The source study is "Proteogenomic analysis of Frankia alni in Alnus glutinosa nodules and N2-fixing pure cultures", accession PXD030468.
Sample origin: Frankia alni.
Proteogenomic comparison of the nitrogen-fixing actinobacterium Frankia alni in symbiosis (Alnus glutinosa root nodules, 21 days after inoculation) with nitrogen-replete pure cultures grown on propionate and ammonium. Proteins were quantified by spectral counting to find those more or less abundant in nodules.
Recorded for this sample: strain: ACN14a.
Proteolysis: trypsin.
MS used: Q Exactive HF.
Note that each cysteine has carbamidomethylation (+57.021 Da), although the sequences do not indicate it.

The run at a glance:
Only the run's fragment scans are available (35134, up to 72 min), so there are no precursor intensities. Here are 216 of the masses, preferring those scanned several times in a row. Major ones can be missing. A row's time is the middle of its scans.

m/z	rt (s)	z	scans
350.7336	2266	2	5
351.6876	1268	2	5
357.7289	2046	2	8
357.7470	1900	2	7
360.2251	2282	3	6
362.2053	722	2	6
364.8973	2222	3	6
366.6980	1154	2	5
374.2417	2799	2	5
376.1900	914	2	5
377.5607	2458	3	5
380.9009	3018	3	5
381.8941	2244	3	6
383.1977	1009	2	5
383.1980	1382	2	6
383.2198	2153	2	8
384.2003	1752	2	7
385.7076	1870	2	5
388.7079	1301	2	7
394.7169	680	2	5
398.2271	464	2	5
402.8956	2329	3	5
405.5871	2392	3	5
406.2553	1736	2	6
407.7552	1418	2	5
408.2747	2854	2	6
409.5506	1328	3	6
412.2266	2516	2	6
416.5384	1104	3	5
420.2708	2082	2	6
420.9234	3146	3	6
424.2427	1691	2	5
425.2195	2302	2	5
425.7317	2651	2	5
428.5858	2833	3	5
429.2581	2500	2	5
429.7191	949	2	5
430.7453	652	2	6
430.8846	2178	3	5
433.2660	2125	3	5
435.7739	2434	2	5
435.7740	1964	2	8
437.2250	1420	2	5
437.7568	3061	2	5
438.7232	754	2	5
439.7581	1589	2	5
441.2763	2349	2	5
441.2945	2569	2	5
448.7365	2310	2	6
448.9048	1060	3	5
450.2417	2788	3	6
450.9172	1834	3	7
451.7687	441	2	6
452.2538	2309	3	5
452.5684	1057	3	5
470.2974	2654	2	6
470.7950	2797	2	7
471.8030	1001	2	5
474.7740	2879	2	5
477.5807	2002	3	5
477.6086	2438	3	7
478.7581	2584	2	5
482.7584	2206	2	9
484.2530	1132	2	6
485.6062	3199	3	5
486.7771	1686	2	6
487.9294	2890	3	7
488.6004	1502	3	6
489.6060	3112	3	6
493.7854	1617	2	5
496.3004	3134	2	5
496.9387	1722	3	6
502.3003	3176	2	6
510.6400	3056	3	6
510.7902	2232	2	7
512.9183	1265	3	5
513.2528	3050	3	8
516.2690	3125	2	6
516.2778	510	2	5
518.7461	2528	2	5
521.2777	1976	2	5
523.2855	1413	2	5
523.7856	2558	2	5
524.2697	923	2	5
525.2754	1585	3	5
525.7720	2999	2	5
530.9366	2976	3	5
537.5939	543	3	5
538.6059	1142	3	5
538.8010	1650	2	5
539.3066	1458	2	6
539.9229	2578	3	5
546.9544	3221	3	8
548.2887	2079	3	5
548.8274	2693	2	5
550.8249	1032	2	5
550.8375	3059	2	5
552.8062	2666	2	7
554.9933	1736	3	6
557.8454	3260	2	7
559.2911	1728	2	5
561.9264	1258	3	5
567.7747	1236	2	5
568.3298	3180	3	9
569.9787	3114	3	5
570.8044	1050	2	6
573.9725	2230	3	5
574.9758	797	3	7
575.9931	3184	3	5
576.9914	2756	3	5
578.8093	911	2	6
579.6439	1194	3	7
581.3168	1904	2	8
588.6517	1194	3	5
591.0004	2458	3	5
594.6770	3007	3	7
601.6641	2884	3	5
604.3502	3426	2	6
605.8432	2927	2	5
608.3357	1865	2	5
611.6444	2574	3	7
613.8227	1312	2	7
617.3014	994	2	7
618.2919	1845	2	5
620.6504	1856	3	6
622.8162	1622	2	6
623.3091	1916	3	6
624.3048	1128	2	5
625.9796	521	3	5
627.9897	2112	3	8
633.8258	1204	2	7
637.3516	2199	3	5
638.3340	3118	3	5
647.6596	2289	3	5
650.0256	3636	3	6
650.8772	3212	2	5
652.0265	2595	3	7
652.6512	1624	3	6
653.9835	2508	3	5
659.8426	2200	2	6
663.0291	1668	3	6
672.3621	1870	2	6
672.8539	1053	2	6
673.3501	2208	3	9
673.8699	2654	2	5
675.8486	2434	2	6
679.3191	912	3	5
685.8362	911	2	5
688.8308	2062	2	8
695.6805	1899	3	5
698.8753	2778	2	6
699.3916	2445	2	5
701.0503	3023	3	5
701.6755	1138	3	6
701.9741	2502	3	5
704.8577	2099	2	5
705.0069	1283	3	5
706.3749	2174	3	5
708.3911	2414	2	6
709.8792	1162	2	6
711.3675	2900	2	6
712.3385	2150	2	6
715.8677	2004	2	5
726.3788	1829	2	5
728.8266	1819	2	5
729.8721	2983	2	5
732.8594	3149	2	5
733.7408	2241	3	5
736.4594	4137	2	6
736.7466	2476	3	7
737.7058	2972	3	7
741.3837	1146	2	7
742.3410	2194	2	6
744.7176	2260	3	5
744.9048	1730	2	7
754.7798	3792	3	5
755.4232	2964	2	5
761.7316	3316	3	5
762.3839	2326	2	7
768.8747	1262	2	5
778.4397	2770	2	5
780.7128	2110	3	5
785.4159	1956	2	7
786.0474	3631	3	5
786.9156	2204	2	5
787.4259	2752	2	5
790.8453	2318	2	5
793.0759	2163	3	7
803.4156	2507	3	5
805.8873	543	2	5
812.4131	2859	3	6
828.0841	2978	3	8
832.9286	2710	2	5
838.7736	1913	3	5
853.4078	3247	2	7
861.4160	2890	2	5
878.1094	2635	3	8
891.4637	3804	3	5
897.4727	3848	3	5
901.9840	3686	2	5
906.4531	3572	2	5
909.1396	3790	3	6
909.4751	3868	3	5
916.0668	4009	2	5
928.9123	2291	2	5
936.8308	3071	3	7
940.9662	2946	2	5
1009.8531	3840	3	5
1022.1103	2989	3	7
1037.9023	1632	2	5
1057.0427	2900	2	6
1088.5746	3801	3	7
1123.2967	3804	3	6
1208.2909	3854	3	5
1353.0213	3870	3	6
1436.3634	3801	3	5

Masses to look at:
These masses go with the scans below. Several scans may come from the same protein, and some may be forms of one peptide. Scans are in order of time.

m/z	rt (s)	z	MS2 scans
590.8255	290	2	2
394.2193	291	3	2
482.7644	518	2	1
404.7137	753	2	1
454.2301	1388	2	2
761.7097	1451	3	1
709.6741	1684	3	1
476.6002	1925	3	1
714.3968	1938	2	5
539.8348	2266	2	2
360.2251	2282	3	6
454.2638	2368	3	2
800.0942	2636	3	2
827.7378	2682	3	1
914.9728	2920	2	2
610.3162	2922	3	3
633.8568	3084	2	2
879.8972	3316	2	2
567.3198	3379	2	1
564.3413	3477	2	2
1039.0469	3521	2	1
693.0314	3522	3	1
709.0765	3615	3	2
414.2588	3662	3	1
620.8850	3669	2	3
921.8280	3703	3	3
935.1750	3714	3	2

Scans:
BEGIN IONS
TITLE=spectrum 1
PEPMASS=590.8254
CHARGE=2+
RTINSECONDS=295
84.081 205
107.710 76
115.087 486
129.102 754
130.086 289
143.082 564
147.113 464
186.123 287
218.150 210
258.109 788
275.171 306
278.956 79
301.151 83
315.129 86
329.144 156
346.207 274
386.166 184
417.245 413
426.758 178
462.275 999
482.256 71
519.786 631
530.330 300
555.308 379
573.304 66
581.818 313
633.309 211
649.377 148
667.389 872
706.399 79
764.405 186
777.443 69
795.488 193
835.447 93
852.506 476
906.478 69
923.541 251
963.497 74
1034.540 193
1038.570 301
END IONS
Peak identities:
* 84.081 = immonium K-NH3
* 115.087 = a2+
* 129.102 = y1-H2O+
* 130.086 = y1-NH3+
* 143.082 = b2+
* 147.113 = y1+
* 186.123 = internal GK
* 218.150 = y2+
* 258.109 = b3+
* 275.171 = y3+
* 301.151 = a4+
* 315.129 = internal ADAG
* 329.144 = b4+
* 346.207 = y4+
* 386.166 = b5+
* 417.245 = y5+
* 426.758 = y9++
* 462.275 = y10++
* 482.256 = b11++
* 519.786 = y11++
* 530.330 = y6+
* 555.308 = y12++
* 581.818 = prec-H2O++
* 633.309 = b7-H2O+
* 667.389 = y7+
* 764.405 = b8+
* 795.488 = y8+
* 835.447 = b9+
* 852.506 = y9+
* 906.478 = b10+
* 923.541 = y10+
* 963.497 = b11+
* 1034.540 = b12+
* 1038.570 = y11+
Peptide: AADAGKHLAAGAK
Assignment confidence: 99%
Protein: Glyceraldehyde-3-phosphate dehydrogenase A (gapA, Q0RH05)

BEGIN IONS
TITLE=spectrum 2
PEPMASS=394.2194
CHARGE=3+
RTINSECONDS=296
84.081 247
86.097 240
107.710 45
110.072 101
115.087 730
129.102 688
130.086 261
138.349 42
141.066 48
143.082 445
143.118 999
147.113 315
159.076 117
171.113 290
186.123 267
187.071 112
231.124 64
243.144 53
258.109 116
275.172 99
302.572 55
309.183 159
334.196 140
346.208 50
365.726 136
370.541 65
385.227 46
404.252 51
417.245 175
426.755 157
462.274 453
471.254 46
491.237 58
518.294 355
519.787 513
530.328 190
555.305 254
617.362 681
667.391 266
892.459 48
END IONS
Same neutral mass as scan 1, in a different charge state and at about the same time. Shared peaks include that scan's y4+, y5+, y6+, y7+, y9++, y10++, y11++ and y12++.
Peak identities:
* 84.081 = immonium K-NH3
* 86.097 = immonium L/I
* 110.072 = immonium H
* 115.087 = a2+
* 129.102 = y1-H2O+
* 130.086 = y1-NH3+
* 143.082 = b2+
* 147.113 = y1+
* 159.076 = internal AD-CO
* 186.123 = internal GK
* 187.071 = internal AD
* 258.109 = b3+
* 275.172 = y3+
* 334.196 = y7++
* 346.208 = y4+
* 370.541 = y12+++
* 417.245 = y5+
* 426.755 = y9++
* 462.274 = y10++
* 519.787 = y11++
* 530.328 = y6+
* 555.305 = y12++
* 667.391 = y7+
Peptide: AADAGKHLAAGAK
Assignment confidence: 99%
Protein: Glyceraldehyde-3-phosphate dehydrogenase A (gapA, Q0RH05)

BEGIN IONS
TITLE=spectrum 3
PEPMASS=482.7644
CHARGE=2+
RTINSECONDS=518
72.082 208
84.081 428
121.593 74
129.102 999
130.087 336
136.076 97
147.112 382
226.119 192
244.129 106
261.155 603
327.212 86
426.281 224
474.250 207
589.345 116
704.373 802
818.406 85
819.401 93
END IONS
Peak identities:
* 72.082 = immonium V
* 84.081 = immonium K-NH3
* 129.102 = y1-H2O+
* 130.087 = y1-NH3+
* 136.076 = immonium Y
* 147.112 = y1+
* 244.129 = y2-NH3+
* 261.155 = y2+
* 327.212 = b3+
* 426.281 = b4+
* 474.250 = prec-NH3++
* 589.345 = b5+
* 704.373 = b6+
* 818.406 = b7+
Peptide: RAVVYDNK
Assignment confidence: 99%
Protein: VOC domain-containing protein (FRAAL4180, Q0RI50)

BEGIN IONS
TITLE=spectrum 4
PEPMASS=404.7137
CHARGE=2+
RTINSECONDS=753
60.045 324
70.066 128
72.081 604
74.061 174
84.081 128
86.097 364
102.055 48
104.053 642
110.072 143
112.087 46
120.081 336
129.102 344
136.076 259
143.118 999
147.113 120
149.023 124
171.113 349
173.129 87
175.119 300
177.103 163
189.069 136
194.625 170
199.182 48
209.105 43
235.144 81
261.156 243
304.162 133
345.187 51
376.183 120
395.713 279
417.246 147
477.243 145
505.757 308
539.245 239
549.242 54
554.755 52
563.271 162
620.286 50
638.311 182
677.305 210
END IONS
Compared with scan 3, this peptide measures about 156.10 Da lighter. Recurring here: scan 3's y1+ and y2+. Moved by the same mass: scan 3's b3+ to 171.113 (b2+ here).
Peak identities:
* 72.081 = immonium V
* 84.081 = immonium K-NH3
* 129.102 = y1-H2O+
* 136.076 = immonium Y
* 143.118 = a2+
* 147.113 = y1+
* 171.113 = b2+
* 261.156 = y2+
* 376.183 = y3+
* 395.713 = prec-H2O++
* 539.245 = y4+
* 638.311 = y5+
Peptide: AVVYDNK
Assignment confidence: 98%
Protein: VOC domain-containing protein (FRAAL4180, Q0RI50)

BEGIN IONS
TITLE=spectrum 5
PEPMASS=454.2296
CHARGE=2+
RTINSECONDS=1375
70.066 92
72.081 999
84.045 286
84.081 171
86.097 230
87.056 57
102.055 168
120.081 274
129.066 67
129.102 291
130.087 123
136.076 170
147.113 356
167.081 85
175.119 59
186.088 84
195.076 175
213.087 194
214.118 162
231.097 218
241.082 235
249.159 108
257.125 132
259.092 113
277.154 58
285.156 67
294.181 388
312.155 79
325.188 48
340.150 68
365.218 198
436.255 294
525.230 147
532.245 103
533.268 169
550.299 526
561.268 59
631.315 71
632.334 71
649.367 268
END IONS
Peak identities:
* 72.081 = immonium V
* 84.045 = immonium E-H2O
* 84.081 = immonium K-NH3
* 87.056 = immonium N
* 102.055 = a1+
* 120.081 = immonium F
* 129.102 = y1-H2O+
* 130.087 = y1-NH3+
* 147.113 = y1+
* 186.088 = internal NA
* 214.118 = internal VN
* 231.097 = a2+
* 241.082 = b2-H2O+
* 257.125 = internal NAA
* 259.092 = b2+
* 277.154 = y2-NH3+
* 285.156 = internal VNA
* 294.181 = y2+
* 325.188 = y6++
* 340.150 = b3-H2O+
* 365.218 = y3+
* 436.255 = y4+
* 525.230 = b5-H2O+
* 533.268 = y5-NH3+
* 550.299 = y5+
* 632.334 = y6-NH3+
* 649.367 = y6+
Peptide: EEVNAAFK
Assignment confidence: 99%
Protein: Glyceraldehyde-3-phosphate dehydrogenase A (gapA, Q0RH05)

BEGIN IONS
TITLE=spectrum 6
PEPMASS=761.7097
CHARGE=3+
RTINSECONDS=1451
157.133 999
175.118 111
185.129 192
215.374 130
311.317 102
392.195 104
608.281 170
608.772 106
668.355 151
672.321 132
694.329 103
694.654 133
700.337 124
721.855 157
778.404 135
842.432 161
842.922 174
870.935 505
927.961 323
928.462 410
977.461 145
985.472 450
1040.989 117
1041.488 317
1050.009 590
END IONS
Peak identities:
* 157.133 = a2+
* 175.118 = y1+
* 185.129 = b2+
* 392.195 = y6++
* 608.281 = y10++
* 668.355 = y5+
* 672.321 = y11++
* 700.337 = y19+++
* 721.855 = y12++
* 778.404 = y13++
* 842.432 = y15++
* 870.935 = y16++
* 927.961 = y17++
* 928.462 = y17++ M+1
* 985.472 = y18++
* 1040.989 = y19-H2O++
* 1041.488 = y19-NH3++
* 1050.009 = y19++
Peptide: AIEDNGGAIVKGPYDDAHERR
Assignment confidence: 99%
Protein: VOC domain-containing protein (FRAAL4180, Q0RI50)

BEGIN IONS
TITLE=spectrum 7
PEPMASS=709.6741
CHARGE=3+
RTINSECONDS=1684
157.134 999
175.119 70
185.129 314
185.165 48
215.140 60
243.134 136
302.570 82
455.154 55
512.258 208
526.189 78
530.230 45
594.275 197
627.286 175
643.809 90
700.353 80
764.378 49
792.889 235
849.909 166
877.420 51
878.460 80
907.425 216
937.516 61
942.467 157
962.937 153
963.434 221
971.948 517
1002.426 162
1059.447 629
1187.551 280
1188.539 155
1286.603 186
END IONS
Compared with scan 6, the neutral mass is about 156.11 Da lighter. Recurring here: scan 6's b2+ and y1+. Shifted by that mass, divided by the ion's charge: scan 6's y5+ to 512.258 (y4+ here), y10++ to 530.230 (y9++ here), y11++ to 594.275 (y10++ here), y12++ to 643.809 (y11++ here), y13++ to 700.353 (y12++ here).
Peak identities:
* 157.134 = a2+
* 175.119 = y1+
* 185.129 = b2+
* 215.140 = internal IE-CO
* 243.134 = internal IE
* 512.258 = y4+
* 530.230 = y9++
* 594.275 = y10++
* 627.286 = y5+
* 643.809 = y11++
* 700.353 = y12++
* 764.378 = y14++
* 792.889 = y15++
* 849.909 = y16++
* 907.425 = y17++
* 962.937 = y18-H2O++
* 963.434 = y18-NH3++
* 971.948 = y18++
* 1002.426 = y8+
* 1059.447 = y9+
* 1187.551 = y10+
* 1286.603 = y11+
Peptide: AIEDNGGAIVKGPYDDAHER
Assignment confidence: 99%
Protein: VOC domain-containing protein (FRAAL4180, Q0RI50)

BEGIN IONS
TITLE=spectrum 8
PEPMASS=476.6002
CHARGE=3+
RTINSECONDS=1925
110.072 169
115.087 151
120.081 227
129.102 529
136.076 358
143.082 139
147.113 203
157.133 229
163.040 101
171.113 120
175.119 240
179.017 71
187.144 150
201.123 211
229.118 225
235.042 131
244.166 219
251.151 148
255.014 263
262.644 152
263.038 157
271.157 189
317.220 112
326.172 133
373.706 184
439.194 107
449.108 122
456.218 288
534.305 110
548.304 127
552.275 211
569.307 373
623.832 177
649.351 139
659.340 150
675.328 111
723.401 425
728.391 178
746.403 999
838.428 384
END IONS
Peak identities:
* 115.087 = a2+
* 129.102 = y1-H2O+
* 143.082 = b2+
* 147.113 = y1+
* 201.123 = y2-NH3+
* 373.706 = y8++
* 439.194 = b5-NH3+
* 456.218 = b5+
* 548.304 = y6+
* 552.275 = b6-NH3+
* 569.307 = b6+
* 649.351 = y7+
* 728.391 = y8-H2O+
* 746.403 = y8+
Peptide: AAAQNIIPTTTGAAK
Assignment confidence: 99%
Protein: Glyceraldehyde-3-phosphate dehydrogenase A (gapA, Q0RH05)

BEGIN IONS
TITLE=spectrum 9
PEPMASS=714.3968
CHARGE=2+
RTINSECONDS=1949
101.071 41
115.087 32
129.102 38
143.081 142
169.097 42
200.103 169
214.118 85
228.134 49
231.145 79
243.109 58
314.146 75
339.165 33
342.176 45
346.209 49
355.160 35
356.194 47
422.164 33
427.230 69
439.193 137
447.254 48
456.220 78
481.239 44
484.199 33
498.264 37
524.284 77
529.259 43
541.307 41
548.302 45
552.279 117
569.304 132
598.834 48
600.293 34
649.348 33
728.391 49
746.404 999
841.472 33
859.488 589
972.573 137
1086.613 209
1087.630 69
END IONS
Same neutral mass as scan 8, in a different charge state and at about the same time. The peaks in common include that scan's b2+, b5+, b6+, y6+, y7+ and y8+.
Peak identities:
* 101.071 = immonium Q
* 115.087 = a2+
* 129.102 = y1-H2O+
* 143.081 = b2+
* 200.103 = internal AQ
* 214.118 = b3+
* 228.134 = internal NI
* 243.109 = internal QN
* 314.146 = internal AQN
* 342.176 = b4+
* 346.209 = y4+
* 356.194 = internal QNI
* 427.230 = internal AQNI
* 439.193 = b5-NH3+
* 447.254 = y5+
* 456.220 = b5+
* 529.259 = internal PTTTGA
* 541.307 = a6+
* 548.302 = y6+
* 552.279 = b6-NH3+
* 569.304 = b6+
* 598.834 = y12-H2O++
* 649.348 = y7+
* 728.391 = y8-H2O+
* 746.404 = y8+
* 841.472 = y9-H2O+
* 859.488 = y9+
* 972.573 = y10+
* 1086.613 = y11+
Peptide: AAAQNIIPTTTGAAK
Assignment confidence: 99%
Protein: Glyceraldehyde-3-phosphate dehydrogenase A (gapA, Q0RH05)

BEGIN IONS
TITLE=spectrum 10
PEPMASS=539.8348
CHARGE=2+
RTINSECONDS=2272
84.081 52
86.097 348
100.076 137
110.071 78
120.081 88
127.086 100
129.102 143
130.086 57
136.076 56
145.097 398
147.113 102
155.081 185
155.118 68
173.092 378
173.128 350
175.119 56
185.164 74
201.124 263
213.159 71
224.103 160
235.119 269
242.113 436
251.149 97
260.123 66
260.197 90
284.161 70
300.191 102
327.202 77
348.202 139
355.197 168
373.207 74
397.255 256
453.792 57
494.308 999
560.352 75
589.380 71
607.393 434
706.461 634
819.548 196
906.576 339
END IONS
Peak identities:
* 84.081 = immonium K-NH3
* 86.097 = immonium L/I
* 110.071 = immonium H
* 129.102 = y1-H2O+
* 130.086 = y1-NH3+
* 145.097 = a2+
* 147.113 = y1+
* 155.081 = b2-H2O+
* 173.092 = b2+
* 173.128 = internal SL-CO
* 185.164 = internal LV-CO
* 201.124 = internal SL
* 213.159 = internal LV
* 235.119 = internal PH
* 242.113 = b3-H2O+
* 251.149 = internal HL
* 260.123 = b3+
* 260.197 = y2+
* 300.191 = internal SLV
* 348.202 = internal LPH
* 355.197 = b4-H2O+
* 373.207 = b4+
* 397.255 = y3+
* 453.792 = y8++
* 494.308 = y4+
* 607.393 = y5+
* 706.461 = y6+
* 819.548 = y7+
* 906.576 = y8+
Peptide: ATSLVLPHLK
Assignment confidence: 99%
Protein: Glyceraldehyde-3-phosphate dehydrogenase A (gapA, Q0RH05)

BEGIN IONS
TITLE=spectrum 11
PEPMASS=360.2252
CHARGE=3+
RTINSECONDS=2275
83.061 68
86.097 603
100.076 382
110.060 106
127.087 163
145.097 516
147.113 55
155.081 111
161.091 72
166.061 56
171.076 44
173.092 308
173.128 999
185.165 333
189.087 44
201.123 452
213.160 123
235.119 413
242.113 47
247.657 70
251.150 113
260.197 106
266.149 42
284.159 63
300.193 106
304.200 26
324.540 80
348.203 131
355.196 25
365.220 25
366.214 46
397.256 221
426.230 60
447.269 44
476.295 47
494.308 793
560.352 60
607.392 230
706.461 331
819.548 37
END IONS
The same neutral mass as scan 10, at another charge and at about the same time. The peaks in common include that scan's b2+, y1+, y2+, y3+, y4+, y5+, y6+ and y7+.
Peak identities:
* 86.097 = immonium L/I
* 145.097 = a2+
* 147.113 = y1+
* 155.081 = b2-H2O+
* 161.091 = internal TS-CO
* 171.076 = internal TS-H2O
* 173.092 = b2+
* 173.128 = internal SL-CO
* 185.165 = internal LV-CO
* 189.087 = internal TS
* 201.123 = internal SL
* 213.160 = internal LV
* 235.119 = internal PH
* 242.113 = b3-H2O+
* 247.657 = y4++
* 251.150 = internal HL
* 260.197 = y2+
* 300.193 = internal SLV
* 304.200 = y5++
* 348.203 = internal LPH
* 355.196 = b4-H2O+
* 397.256 = y3+
* 447.269 = internal VLPH
* 476.295 = y4-H2O+
* 494.308 = y4+
* 607.392 = y5+
* 706.461 = y6+
* 819.548 = y7+
Peptide: ATSLVLPHLK
Assignment confidence: 99%
Protein: Glyceraldehyde-3-phosphate dehydrogenase A (gapA, Q0RH05)

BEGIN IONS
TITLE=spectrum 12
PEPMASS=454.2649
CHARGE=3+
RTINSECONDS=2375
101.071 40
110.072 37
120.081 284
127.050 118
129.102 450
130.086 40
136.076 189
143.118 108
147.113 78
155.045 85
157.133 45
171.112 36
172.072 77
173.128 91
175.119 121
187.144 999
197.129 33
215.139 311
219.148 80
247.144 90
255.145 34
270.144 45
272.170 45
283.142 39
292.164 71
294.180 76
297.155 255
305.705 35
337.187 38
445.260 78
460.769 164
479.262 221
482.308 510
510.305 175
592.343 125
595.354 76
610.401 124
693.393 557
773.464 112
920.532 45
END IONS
Peak identities:
* 120.081 = immonium F
* 136.076 = immonium Y
* 155.045 = b2-NH3+
* 172.072 = b2+
* 175.119 = y1+
* 255.145 = y2-NH3+
* 272.170 = y2+
* 305.705 = y5++
* 460.769 = y7++
* 482.308 = y4+
* 510.305 = y8++
* 595.354 = y10++
* 610.401 = y5+
* 773.464 = y6+
* 920.532 = y7+
Peptide: GNGLVFYKPLPR
Assignment confidence: 99%
Protein: VOC domain-containing protein (FRAAL4180, Q0RI50)

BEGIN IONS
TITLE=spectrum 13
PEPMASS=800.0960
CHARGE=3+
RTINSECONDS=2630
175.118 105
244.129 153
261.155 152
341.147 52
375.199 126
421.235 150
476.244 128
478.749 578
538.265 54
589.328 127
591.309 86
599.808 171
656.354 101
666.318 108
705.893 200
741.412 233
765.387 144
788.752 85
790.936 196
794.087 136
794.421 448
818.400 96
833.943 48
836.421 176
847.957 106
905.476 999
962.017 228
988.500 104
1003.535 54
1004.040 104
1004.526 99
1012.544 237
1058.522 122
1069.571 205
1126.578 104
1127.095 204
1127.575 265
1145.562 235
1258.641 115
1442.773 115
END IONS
Peak identities:
* 244.129 = y2-NH3+
* 261.155 = y2+
* 375.199 = y3+
* 421.235 = b8++
* 476.244 = y4+
* 478.749 = b9++
* 589.328 = y5+
* 591.309 = b11-NH3++
* 599.808 = b11++
* 656.354 = b12++
* 705.893 = b13++
* 741.412 = b14++
* 790.936 = b15++
* 794.087 = prec-H2O+++
* 794.421 = prec-NH3+++
* 818.400 = y7+
* 847.957 = b16++
* 905.476 = b17++
* 962.017 = b18++
* 988.500 = y9+
* 1003.535 = b19-H2O++
* 1004.040 = b19-NH3++
* 1012.544 = b19++
* 1069.571 = b10+
* 1126.578 = b21++
* 1442.773 = y13+
Peptide: ALAASRRDDLEIVAVNDLTNNK
Assignment confidence: 99%
Protein: Glyceraldehyde-3-phosphate dehydrogenase A (gapA, Q0RH05)

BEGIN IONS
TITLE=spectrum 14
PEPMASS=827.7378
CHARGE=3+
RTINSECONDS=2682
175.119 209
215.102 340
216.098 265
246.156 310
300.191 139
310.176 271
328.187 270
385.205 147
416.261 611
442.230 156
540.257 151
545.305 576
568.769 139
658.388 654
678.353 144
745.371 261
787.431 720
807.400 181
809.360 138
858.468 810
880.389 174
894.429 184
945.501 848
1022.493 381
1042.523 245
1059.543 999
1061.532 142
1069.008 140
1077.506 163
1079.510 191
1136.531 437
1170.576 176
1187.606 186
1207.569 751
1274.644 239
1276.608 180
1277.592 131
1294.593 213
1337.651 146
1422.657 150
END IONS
Peak identities: -
Peptide: no peptide assigned

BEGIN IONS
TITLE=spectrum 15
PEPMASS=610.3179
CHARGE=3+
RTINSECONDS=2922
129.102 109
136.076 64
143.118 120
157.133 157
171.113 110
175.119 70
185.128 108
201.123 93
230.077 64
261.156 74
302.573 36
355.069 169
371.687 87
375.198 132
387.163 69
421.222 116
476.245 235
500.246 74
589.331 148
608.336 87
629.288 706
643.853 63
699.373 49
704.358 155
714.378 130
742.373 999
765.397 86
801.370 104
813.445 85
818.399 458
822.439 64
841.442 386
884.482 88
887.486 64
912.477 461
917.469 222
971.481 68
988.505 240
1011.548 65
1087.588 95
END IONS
Compared with scan 13, this peptide measures about 569.33 Da lighter. Shared peaks include that scan's y2+, y3+, y4+, y5+, y7+ and y9+. Shifted by that mass, divided by the ion's charge: scan 13's b10+ to 500.246 (b4+ here), b12++ to 371.687 (b6++ here), b13++ to 421.222 (b7++ here).
Peak identities:
* 129.102 = y1-H2O+
* 143.118 = internal VA-CO
* 171.113 = internal VA
* 230.077 = internal ND
* 261.156 = y2+
* 371.687 = b6++
* 375.198 = y3+
* 387.163 = b3+
* 421.222 = b7++
* 476.245 = y4+
* 500.246 = b4+
* 589.331 = y5+
* 629.288 = b5+
* 704.358 = y6+
* 714.378 = a6+
* 742.373 = b6+
* 801.370 = y7-NH3+
* 813.445 = a7+
* 818.399 = y7+
* 841.442 = b7+
* 884.482 = a8+
* 912.477 = b8+
* 917.469 = y8+
* 971.481 = y9-NH3+
* 988.505 = y9+
* 1011.548 = b9+
Peptide: RDDLEIVAVNDLTNNK
Assignment confidence: 99%
Protein: Glyceraldehyde-3-phosphate dehydrogenase A (gapA, Q0RH05)

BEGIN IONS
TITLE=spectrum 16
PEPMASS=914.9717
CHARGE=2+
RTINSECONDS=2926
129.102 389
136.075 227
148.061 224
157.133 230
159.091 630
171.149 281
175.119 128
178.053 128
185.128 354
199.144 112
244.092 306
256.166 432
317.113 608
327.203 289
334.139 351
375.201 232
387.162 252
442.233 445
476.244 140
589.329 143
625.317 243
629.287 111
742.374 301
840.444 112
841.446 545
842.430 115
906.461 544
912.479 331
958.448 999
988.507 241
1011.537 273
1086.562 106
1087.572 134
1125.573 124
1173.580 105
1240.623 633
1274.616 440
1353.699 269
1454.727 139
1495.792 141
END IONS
The same neutral mass as scan 15, at another charge and at about the same time. The peaks in common include scan 15's b6+, b7+, b8+, b9+, y3+, y4+, y5+ and y9+.
Peak identities:
* 129.102 = y1-H2O+
* 375.201 = y3+
* 387.162 = b3+
* 476.244 = y4+
* 589.329 = y5+
* 629.287 = b5+
* 742.374 = b6+
* 841.446 = b7+
* 906.461 = prec-NH3++
* 912.479 = b8+
* 988.507 = y9+
* 1011.537 = b9+
* 1087.572 = y10+
* 1125.573 = b10+
* 1240.623 = b11+
* 1353.699 = b12+
* 1454.727 = b13+
Peptide: RDDLEIVAVNDLTNNK
Assignment confidence: 99%
Protein: Glyceraldehyde-3-phosphate dehydrogenase A (gapA, Q0RH05)

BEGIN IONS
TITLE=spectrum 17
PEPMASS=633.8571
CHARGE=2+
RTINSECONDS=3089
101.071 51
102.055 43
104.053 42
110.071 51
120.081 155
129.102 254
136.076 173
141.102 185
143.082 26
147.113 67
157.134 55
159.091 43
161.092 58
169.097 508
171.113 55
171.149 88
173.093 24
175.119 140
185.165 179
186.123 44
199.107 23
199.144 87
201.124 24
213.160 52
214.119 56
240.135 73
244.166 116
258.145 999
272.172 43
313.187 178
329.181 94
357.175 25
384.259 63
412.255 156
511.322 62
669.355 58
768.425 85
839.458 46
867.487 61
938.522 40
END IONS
Peak identities:
* 101.071 = immonium Q
* 102.055 = immonium E
* 141.102 = internal AP-CO
* 143.082 = y2-H2O+
* 161.092 = y2+
* 169.097 = internal AP
* 171.113 = internal VA
* 171.149 = a2+
* 186.123 = internal VN-CO
* 199.144 = b2+
* 214.119 = internal VN
* 240.135 = y3-H2O+
* 258.145 = y3+
* 313.187 = b3+
* 329.181 = y4+
* 357.175 = internal VEQ
* 384.259 = a4+
* 412.255 = b4+
* 511.322 = b5+
* 768.425 = b7+
* 867.487 = b8+
* 938.522 = b9+
Peptide: VVNVVEQVAAPAA
Assignment confidence: 99%
Protein: Large ribosomal subunit protein bL27 (rpmA, Q0RPF7)

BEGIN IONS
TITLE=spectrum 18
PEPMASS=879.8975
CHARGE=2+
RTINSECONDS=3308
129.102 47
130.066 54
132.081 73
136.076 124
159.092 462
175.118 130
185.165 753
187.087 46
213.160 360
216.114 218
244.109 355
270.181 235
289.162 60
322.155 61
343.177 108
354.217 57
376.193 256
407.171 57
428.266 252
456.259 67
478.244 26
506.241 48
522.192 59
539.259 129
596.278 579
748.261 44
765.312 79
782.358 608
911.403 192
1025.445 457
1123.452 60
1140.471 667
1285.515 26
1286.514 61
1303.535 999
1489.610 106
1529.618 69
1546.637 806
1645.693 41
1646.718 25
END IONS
Peak identities:
* 136.076 = immonium Y
* 159.092 = immonium W
* 175.118 = y1+
* 185.165 = a2+
* 213.160 = b2+
* 216.114 = internal GW-CO
* 244.109 = internal GW
* 270.181 = b3+
* 289.162 = y2+
* 343.177 = internal VGW
* 376.193 = y3+
* 407.171 = internal GWY
* 428.266 = a4+
* 456.259 = b4+
* 506.241 = internal VGWY
* 539.259 = y4+
* 596.278 = y5+
* 765.312 = y12-NH3++
* 782.358 = y6+
* 911.403 = y7+
* 1025.445 = y8+
* 1123.452 = y9-NH3+
* 1140.471 = y9+
* 1285.515 = y10-H2O+
* 1286.514 = y10-NH3+
* 1303.535 = y10+
* 1489.610 = y11+
* 1529.618 = y12-NH3+
* 1546.637 = y12+
* 1645.693 = y13+
Peptide: IVGWYDNEWGYSNR
Assignment confidence: 99%
Protein: Glyceraldehyde-3-phosphate dehydrogenase A (gapA, Q0RH05)

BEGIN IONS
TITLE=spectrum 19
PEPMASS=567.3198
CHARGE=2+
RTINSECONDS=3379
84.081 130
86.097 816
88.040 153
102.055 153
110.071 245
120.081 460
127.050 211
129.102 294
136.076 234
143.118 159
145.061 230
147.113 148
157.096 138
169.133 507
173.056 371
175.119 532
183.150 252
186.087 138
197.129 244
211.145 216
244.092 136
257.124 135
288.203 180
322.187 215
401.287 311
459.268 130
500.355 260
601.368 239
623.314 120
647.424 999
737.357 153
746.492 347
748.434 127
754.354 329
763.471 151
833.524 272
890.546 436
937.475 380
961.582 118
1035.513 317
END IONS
Peak identities: -
Peptide: unknown

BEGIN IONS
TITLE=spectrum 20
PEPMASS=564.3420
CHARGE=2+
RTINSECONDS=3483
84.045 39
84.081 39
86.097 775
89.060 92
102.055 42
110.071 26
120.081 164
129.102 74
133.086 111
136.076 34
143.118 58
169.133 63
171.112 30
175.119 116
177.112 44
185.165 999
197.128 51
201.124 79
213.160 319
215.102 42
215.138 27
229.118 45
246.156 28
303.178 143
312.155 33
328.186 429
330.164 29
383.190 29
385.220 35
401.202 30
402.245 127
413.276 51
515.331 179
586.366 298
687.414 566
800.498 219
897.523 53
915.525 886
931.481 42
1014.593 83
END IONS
Peak identities:
* 86.097 = immonium L/I
* 175.119 = y1+
* 185.165 = a2+
* 197.128 = internal LT-H2O
* 201.124 = internal DL-CO
* 213.160 = b2+
* 215.102 = internal VD
* 215.138 = internal LT
* 229.118 = internal DL
* 246.156 = y2+
* 303.178 = y3+
* 312.155 = internal DLT-H2O
* 328.186 = b3+
* 330.164 = internal DLT
* 385.220 = y4-NH3+
* 401.202 = internal DLTA
* 402.245 = y4+
* 515.331 = y5+
* 586.366 = y6+
* 687.414 = y7+
* 800.498 = y8+
* 897.523 = y9-H2O+
* 915.525 = y9+
* 1014.593 = y10+
Peptide: LVDLTALVGAR
Assignment confidence: 99%
Protein: Glyceraldehyde-3-phosphate dehydrogenase A (gapA, Q0RH05)

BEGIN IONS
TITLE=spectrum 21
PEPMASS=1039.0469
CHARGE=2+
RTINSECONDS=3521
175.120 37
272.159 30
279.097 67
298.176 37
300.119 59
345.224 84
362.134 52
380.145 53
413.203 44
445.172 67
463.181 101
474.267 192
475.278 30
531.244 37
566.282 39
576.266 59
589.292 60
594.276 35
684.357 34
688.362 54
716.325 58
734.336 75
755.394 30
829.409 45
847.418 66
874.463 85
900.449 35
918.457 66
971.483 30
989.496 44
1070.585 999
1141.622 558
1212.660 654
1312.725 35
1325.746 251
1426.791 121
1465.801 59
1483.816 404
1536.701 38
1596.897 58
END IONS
Peak identities:
* 175.120 = y1+
* 272.159 = internal TLG
* 279.097 = b2+
* 345.224 = y3+
* 362.134 = b3-H2O+
* 380.145 = b3+
* 463.181 = b4-H2O+
* 474.267 = y4+
* 566.282 = a5+
* 576.266 = b5-H2O+
* 589.292 = y5+
* 594.276 = b5+
* 688.362 = y6+
* 734.336 = b7-H2O+
* 847.418 = b8-H2O+
* 874.463 = y8+
* 918.457 = b9-H2O+
* 989.496 = b10-H2O+
* 1070.585 = y10+
* 1141.622 = y11+
* 1212.660 = y12+
* 1325.746 = y13+
* 1426.791 = y14+
* 1465.801 = y15-H2O+
* 1483.816 = y15+
* 1596.897 = y16+
Peptide: YDTTLGTLAAPVSVVDEGIR
Assignment confidence: 99%
Protein: Glyceraldehyde-3-phosphate dehydrogenase A (gapA, Q0RH05)

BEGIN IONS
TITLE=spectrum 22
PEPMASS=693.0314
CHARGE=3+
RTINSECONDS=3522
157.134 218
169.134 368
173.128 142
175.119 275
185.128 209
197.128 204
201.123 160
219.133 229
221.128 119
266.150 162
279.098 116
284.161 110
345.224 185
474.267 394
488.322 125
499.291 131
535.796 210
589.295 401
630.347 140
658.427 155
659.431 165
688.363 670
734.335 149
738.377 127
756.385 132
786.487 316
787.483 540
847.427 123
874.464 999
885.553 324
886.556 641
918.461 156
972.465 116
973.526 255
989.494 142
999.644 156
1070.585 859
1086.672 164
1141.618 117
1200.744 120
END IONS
Same neutral mass as scan 21, in a different charge state and at about the same time. The peaks in common include that scan's y1+, y3+, y4+, y5+, y6+, y8+, y10+ and y11+.
Peak identities:
* 157.134 = internal LA-CO
* 169.134 = internal PV-CO
* 175.119 = y1+
* 185.128 = internal LA
* 197.128 = internal PV
* 266.150 = internal PVS-H2O
* 279.098 = b2+
* 284.161 = internal PVS
* 345.224 = y3+
* 474.267 = y4+
* 535.796 = y10++
* 589.295 = y5+
* 688.363 = y6+
* 734.335 = b7-H2O+
* 847.427 = b8-H2O+
* 874.464 = y8+
* 918.461 = b9-H2O+
* 973.526 = y9+
* 989.494 = b10-H2O+
* 1070.585 = y10+
* 1141.618 = y11+
Peptide: YDTTLGTLAAPVSVVDEGIR
Assignment confidence: 99%
Protein: Glyceraldehyde-3-phosphate dehydrogenase A (gapA, Q0RH05)

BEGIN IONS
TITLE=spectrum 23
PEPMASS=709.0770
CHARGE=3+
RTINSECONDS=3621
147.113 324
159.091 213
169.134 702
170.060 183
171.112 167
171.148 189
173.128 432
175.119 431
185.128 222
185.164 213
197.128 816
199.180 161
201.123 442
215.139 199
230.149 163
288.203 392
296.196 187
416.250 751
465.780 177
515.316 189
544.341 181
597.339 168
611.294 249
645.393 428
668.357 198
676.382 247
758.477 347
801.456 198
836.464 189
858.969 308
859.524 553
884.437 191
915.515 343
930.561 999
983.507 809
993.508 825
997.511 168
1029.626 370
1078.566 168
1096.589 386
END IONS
Peak identities:
* 147.113 = y1+
* 169.134 = a2+
* 171.112 = internal VA
* 173.128 = internal VT-CO
* 197.128 = b2+
* 201.123 = internal VT
* 215.139 = internal TL
* 230.149 = y2-H2O+
* 296.196 = b3+
* 416.250 = y4+
* 465.780 = y9++
* 515.316 = y10++
* 544.341 = y5+
* 645.393 = y6+
* 668.357 = b7+
* 758.477 = y7+
* 801.456 = y16++
* 858.969 = y17++
* 859.524 = y8+
* 915.515 = y18++
* 930.561 = y9+
* 983.507 = b10+
* 1029.626 = y10+
* 1096.589 = b11+
Peptide: VPVLDGSVTDLVATLTKPATK
Assignment confidence: 99%
Protein: Glyceraldehyde-3-phosphate dehydrogenase A (gapA, Q0RH05)

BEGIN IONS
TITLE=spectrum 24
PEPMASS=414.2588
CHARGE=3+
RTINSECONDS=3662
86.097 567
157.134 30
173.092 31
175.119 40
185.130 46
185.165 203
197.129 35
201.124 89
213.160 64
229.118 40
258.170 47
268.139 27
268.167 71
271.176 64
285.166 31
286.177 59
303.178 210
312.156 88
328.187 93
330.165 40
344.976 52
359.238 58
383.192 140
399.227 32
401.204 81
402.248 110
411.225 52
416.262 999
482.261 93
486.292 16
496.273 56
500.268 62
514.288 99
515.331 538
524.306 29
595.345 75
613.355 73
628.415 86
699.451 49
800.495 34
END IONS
Compared with scan 20, the neutral mass is about 113.09 Da heavier. Shared peaks include scan 20's b2+ and b3+. Moved by the same mass: that scan's y2+ to 359.238 (y3+ here), y3+ to 416.262 (y4+ here), y4+ to 515.331 (y5+ here), y5+ to 628.415 (y6+ here), y6+ to 699.451 (y7+ here).
Peak identities:
* 86.097 = immonium L/I
* 157.134 = internal AL-CO
* 173.092 = internal TA
* 185.130 = internal AL
* 185.165 = a2+
* 201.124 = internal DL-CO
* 213.160 = b2+
* 229.118 = internal DL
* 258.170 = y5++
* 268.167 = internal LTA-H2O
* 271.176 = y2-NH3+
* 285.166 = internal GAR
* 286.177 = internal LTA
* 312.156 = internal DLT-H2O
* 328.187 = b3+
* 330.165 = internal DLT
* 359.238 = y3+
* 401.204 = internal DLTA
* 416.262 = y4+
* 515.331 = y5+
* 524.306 = b5-H2O+
* 595.345 = b6-H2O+
* 613.355 = b6+
* 628.415 = y6+
* 699.451 = y7+
* 800.495 = y8+
Peptide: LVDLTALVGARL
Assignment confidence: 99%
Protein: Glyceraldehyde-3-phosphate dehydrogenase A (gapA, Q0RH05)

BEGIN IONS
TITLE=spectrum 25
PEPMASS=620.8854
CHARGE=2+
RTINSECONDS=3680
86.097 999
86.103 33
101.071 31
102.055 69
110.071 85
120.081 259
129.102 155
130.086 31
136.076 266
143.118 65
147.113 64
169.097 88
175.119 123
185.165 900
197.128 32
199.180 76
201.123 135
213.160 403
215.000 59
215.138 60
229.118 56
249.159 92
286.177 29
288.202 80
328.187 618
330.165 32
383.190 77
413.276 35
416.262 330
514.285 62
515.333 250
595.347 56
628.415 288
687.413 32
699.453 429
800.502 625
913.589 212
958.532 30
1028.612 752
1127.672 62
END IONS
The same neutral mass as scan 24, in a different charge state and at about the same time. Shared peaks include that scan's b2+, b3+, y4+, y5+, y6+, y7+ and y8+.
Peak identities:
* 86.097 = immonium L/I
* 185.165 = a2+
* 197.128 = internal LT-H2O
* 201.123 = internal DL-CO
* 213.160 = b2+
* 215.138 = internal LT
* 229.118 = internal DL
* 286.177 = internal LTA
* 288.202 = y2+
* 328.187 = b3+
* 330.165 = internal DLT
* 416.262 = y4+
* 515.333 = y5+
* 595.347 = b6-H2O+
* 628.415 = y6+
* 699.453 = y7+
* 800.502 = y8+
* 913.589 = y9+
* 1028.612 = y10+
* 1127.672 = y11+
Peptide: LVDLTALVGARL
Assignment confidence: 99%
Protein: Glyceraldehyde-3-phosphate dehydrogenase A (gapA, Q0RH05)

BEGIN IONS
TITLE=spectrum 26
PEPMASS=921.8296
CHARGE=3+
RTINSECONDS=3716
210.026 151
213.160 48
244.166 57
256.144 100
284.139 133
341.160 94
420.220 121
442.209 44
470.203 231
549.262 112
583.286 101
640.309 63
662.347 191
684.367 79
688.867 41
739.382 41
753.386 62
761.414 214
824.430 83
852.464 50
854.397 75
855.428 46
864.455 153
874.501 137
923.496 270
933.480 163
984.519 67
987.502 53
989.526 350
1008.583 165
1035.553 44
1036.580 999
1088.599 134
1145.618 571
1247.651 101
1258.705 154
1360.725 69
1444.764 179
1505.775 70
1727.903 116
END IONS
Peak identities:
* 213.160 = b2+
* 256.144 = internal PW-CO
* 284.139 = internal PW
* 341.160 = internal PWG
* 420.220 = y4+
* 470.203 = internal PWGE
* 549.262 = y5+
* 583.286 = internal PWGEL
* 640.309 = internal PWGELG
* 662.347 = y6+
* 684.367 = b6+
* 688.867 = b13++
* 753.386 = b14++
* 761.414 = y7+
* 852.464 = b8+
* 864.455 = y16++
* 874.501 = y8+
* 923.496 = b9+
* 989.526 = y9+
* 1008.583 = a10+
* 1036.580 = b10+
* 1088.599 = y10+
* 1145.618 = y11+
* 1258.705 = y12+
* 1444.764 = y14+
* 1505.775 = b14+
* 1727.903 = y16+
Peptide: VLAERDPAALPWGELGVDIVIESTGR
Assignment confidence: 99%
Protein: Glyceraldehyde-3-phosphate dehydrogenase A (gapA, Q0RH05)

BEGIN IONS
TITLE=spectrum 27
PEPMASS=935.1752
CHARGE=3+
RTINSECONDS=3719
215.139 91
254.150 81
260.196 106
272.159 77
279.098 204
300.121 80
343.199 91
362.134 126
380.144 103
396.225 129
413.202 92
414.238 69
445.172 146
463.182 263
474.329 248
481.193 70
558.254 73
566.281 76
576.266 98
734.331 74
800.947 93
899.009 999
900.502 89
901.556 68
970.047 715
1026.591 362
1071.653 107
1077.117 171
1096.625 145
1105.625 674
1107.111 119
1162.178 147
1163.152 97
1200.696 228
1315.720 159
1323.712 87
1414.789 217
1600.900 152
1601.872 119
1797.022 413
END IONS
Compared with scan 21, the neutral mass is about 726.42 Da heavier. The peaks in common include scan 21's b2+ and b3+. Shifted by that mass: scan 21's y1+ to 901.556 (y8+ here), y3+ to 1071.653 (y10+ here), y4+ to 1200.696 (y11+ here), y5+ to 1315.720 (y12+ here), y6+ to 1414.789 (y13+ here).
Peak identities:
* 215.139 = internal TL
* 254.150 = internal TLG-H2O
* 260.196 = y2+
* 272.159 = internal TLG
* 279.098 = b2+
* 343.199 = internal GTLA
* 362.134 = b3-H2O+
* 380.144 = b3+
* 463.182 = b4-H2O+
* 474.329 = y4+
* 481.193 = b4+
* 576.266 = b5-H2O+
* 734.331 = b7-H2O+
* 800.947 = y15++
* 899.009 = y17++
* 901.556 = y8+
* 970.047 = y19++
* 1026.591 = y20++
* 1071.653 = y10+
* 1077.117 = y21++
* 1096.625 = y22-H2O++
* 1105.625 = y22++
* 1162.178 = y23++
* 1200.696 = y11+
* 1315.720 = y12+
* 1414.789 = y13+
* 1600.900 = y15+
* 1797.022 = y17+
Peptide: YDTTLGTLAAPVSVVDEGIRVGDTLIK
Assignment confidence: 99%
Protein: Glyceraldehyde-3-phosphate dehydrogenase A (gapA, Q0RH05)

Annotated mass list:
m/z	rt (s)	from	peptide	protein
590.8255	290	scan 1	AADAGKHLAAGAK	gapA
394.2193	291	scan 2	AADAGKHLAAGAK	gapA
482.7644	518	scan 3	RAVVYDNK	VOC domain-containing protein (Q0RI50)
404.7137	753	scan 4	AVVYDNK	VOC domain-containing protein (Q0RI50)
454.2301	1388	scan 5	EEVNAAFK	gapA
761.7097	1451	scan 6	AIEDNGGAIVKGPYDDAHERR	VOC domain-containing protein (Q0RI50)
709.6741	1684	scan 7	AIEDNGGAIVKGPYDDAHER	VOC domain-containing protein (Q0RI50)
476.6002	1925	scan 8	AAAQNIIPTTTGAAK	gapA
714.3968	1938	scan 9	AAAQNIIPTTTGAAK	gapA
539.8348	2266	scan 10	ATSLVLPHLK	gapA
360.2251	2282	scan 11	ATSLVLPHLK	gapA
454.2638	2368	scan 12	GNGLVFYKPLPR	VOC domain-containing protein (Q0RI50)
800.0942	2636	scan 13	ALAASRRDDLEIVAVNDLTNNK	gapA
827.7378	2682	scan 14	not assigned	-
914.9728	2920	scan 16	RDDLEIVAVNDLTNNK	gapA
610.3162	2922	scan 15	RDDLEIVAVNDLTNNK	gapA
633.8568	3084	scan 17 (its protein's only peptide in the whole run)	VVNVVEQVAAPAA	rpmA (rests on one peptide)
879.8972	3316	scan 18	IVGWYDNEWGYSNR	gapA
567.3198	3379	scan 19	not assigned	-
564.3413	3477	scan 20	LVDLTALVGAR	gapA
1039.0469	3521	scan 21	YDTTLGTLAAPVSVVDEGIR	gapA
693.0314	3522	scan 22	YDTTLGTLAAPVSVVDEGIR	gapA
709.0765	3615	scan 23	VPVLDGSVTDLVATLTKPATK	gapA
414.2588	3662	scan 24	LVDLTALVGARL	gapA
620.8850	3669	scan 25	LVDLTALVGARL	gapA
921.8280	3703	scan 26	VLAERDPAALPWGELGVDIVIESTGR	gapA
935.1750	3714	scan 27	YDTTLGTLAAPVSVVDEGIRVGDTLIK	gapA

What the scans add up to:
- Scans 1, 2, 5, 8, 9, 10, 11, 13, 15, 16, 18, 20, 21, 22, 23, 24, 25, 26 and 27: 13 peptides of Glyceraldehyde-3-phosphate dehydrogenase A (gapA, Q0RH05). These scans cover residues 20-41, 49-101, 105-117, 202-226, 236-264 and 310-335 of its 335 residues.
- Scans 3, 4, 6, 7 and 12: 5 peptides of VOC domain-containing protein (FRAAL4180, Q0RI50). These scans cover residues 91-130 of its 130 residues.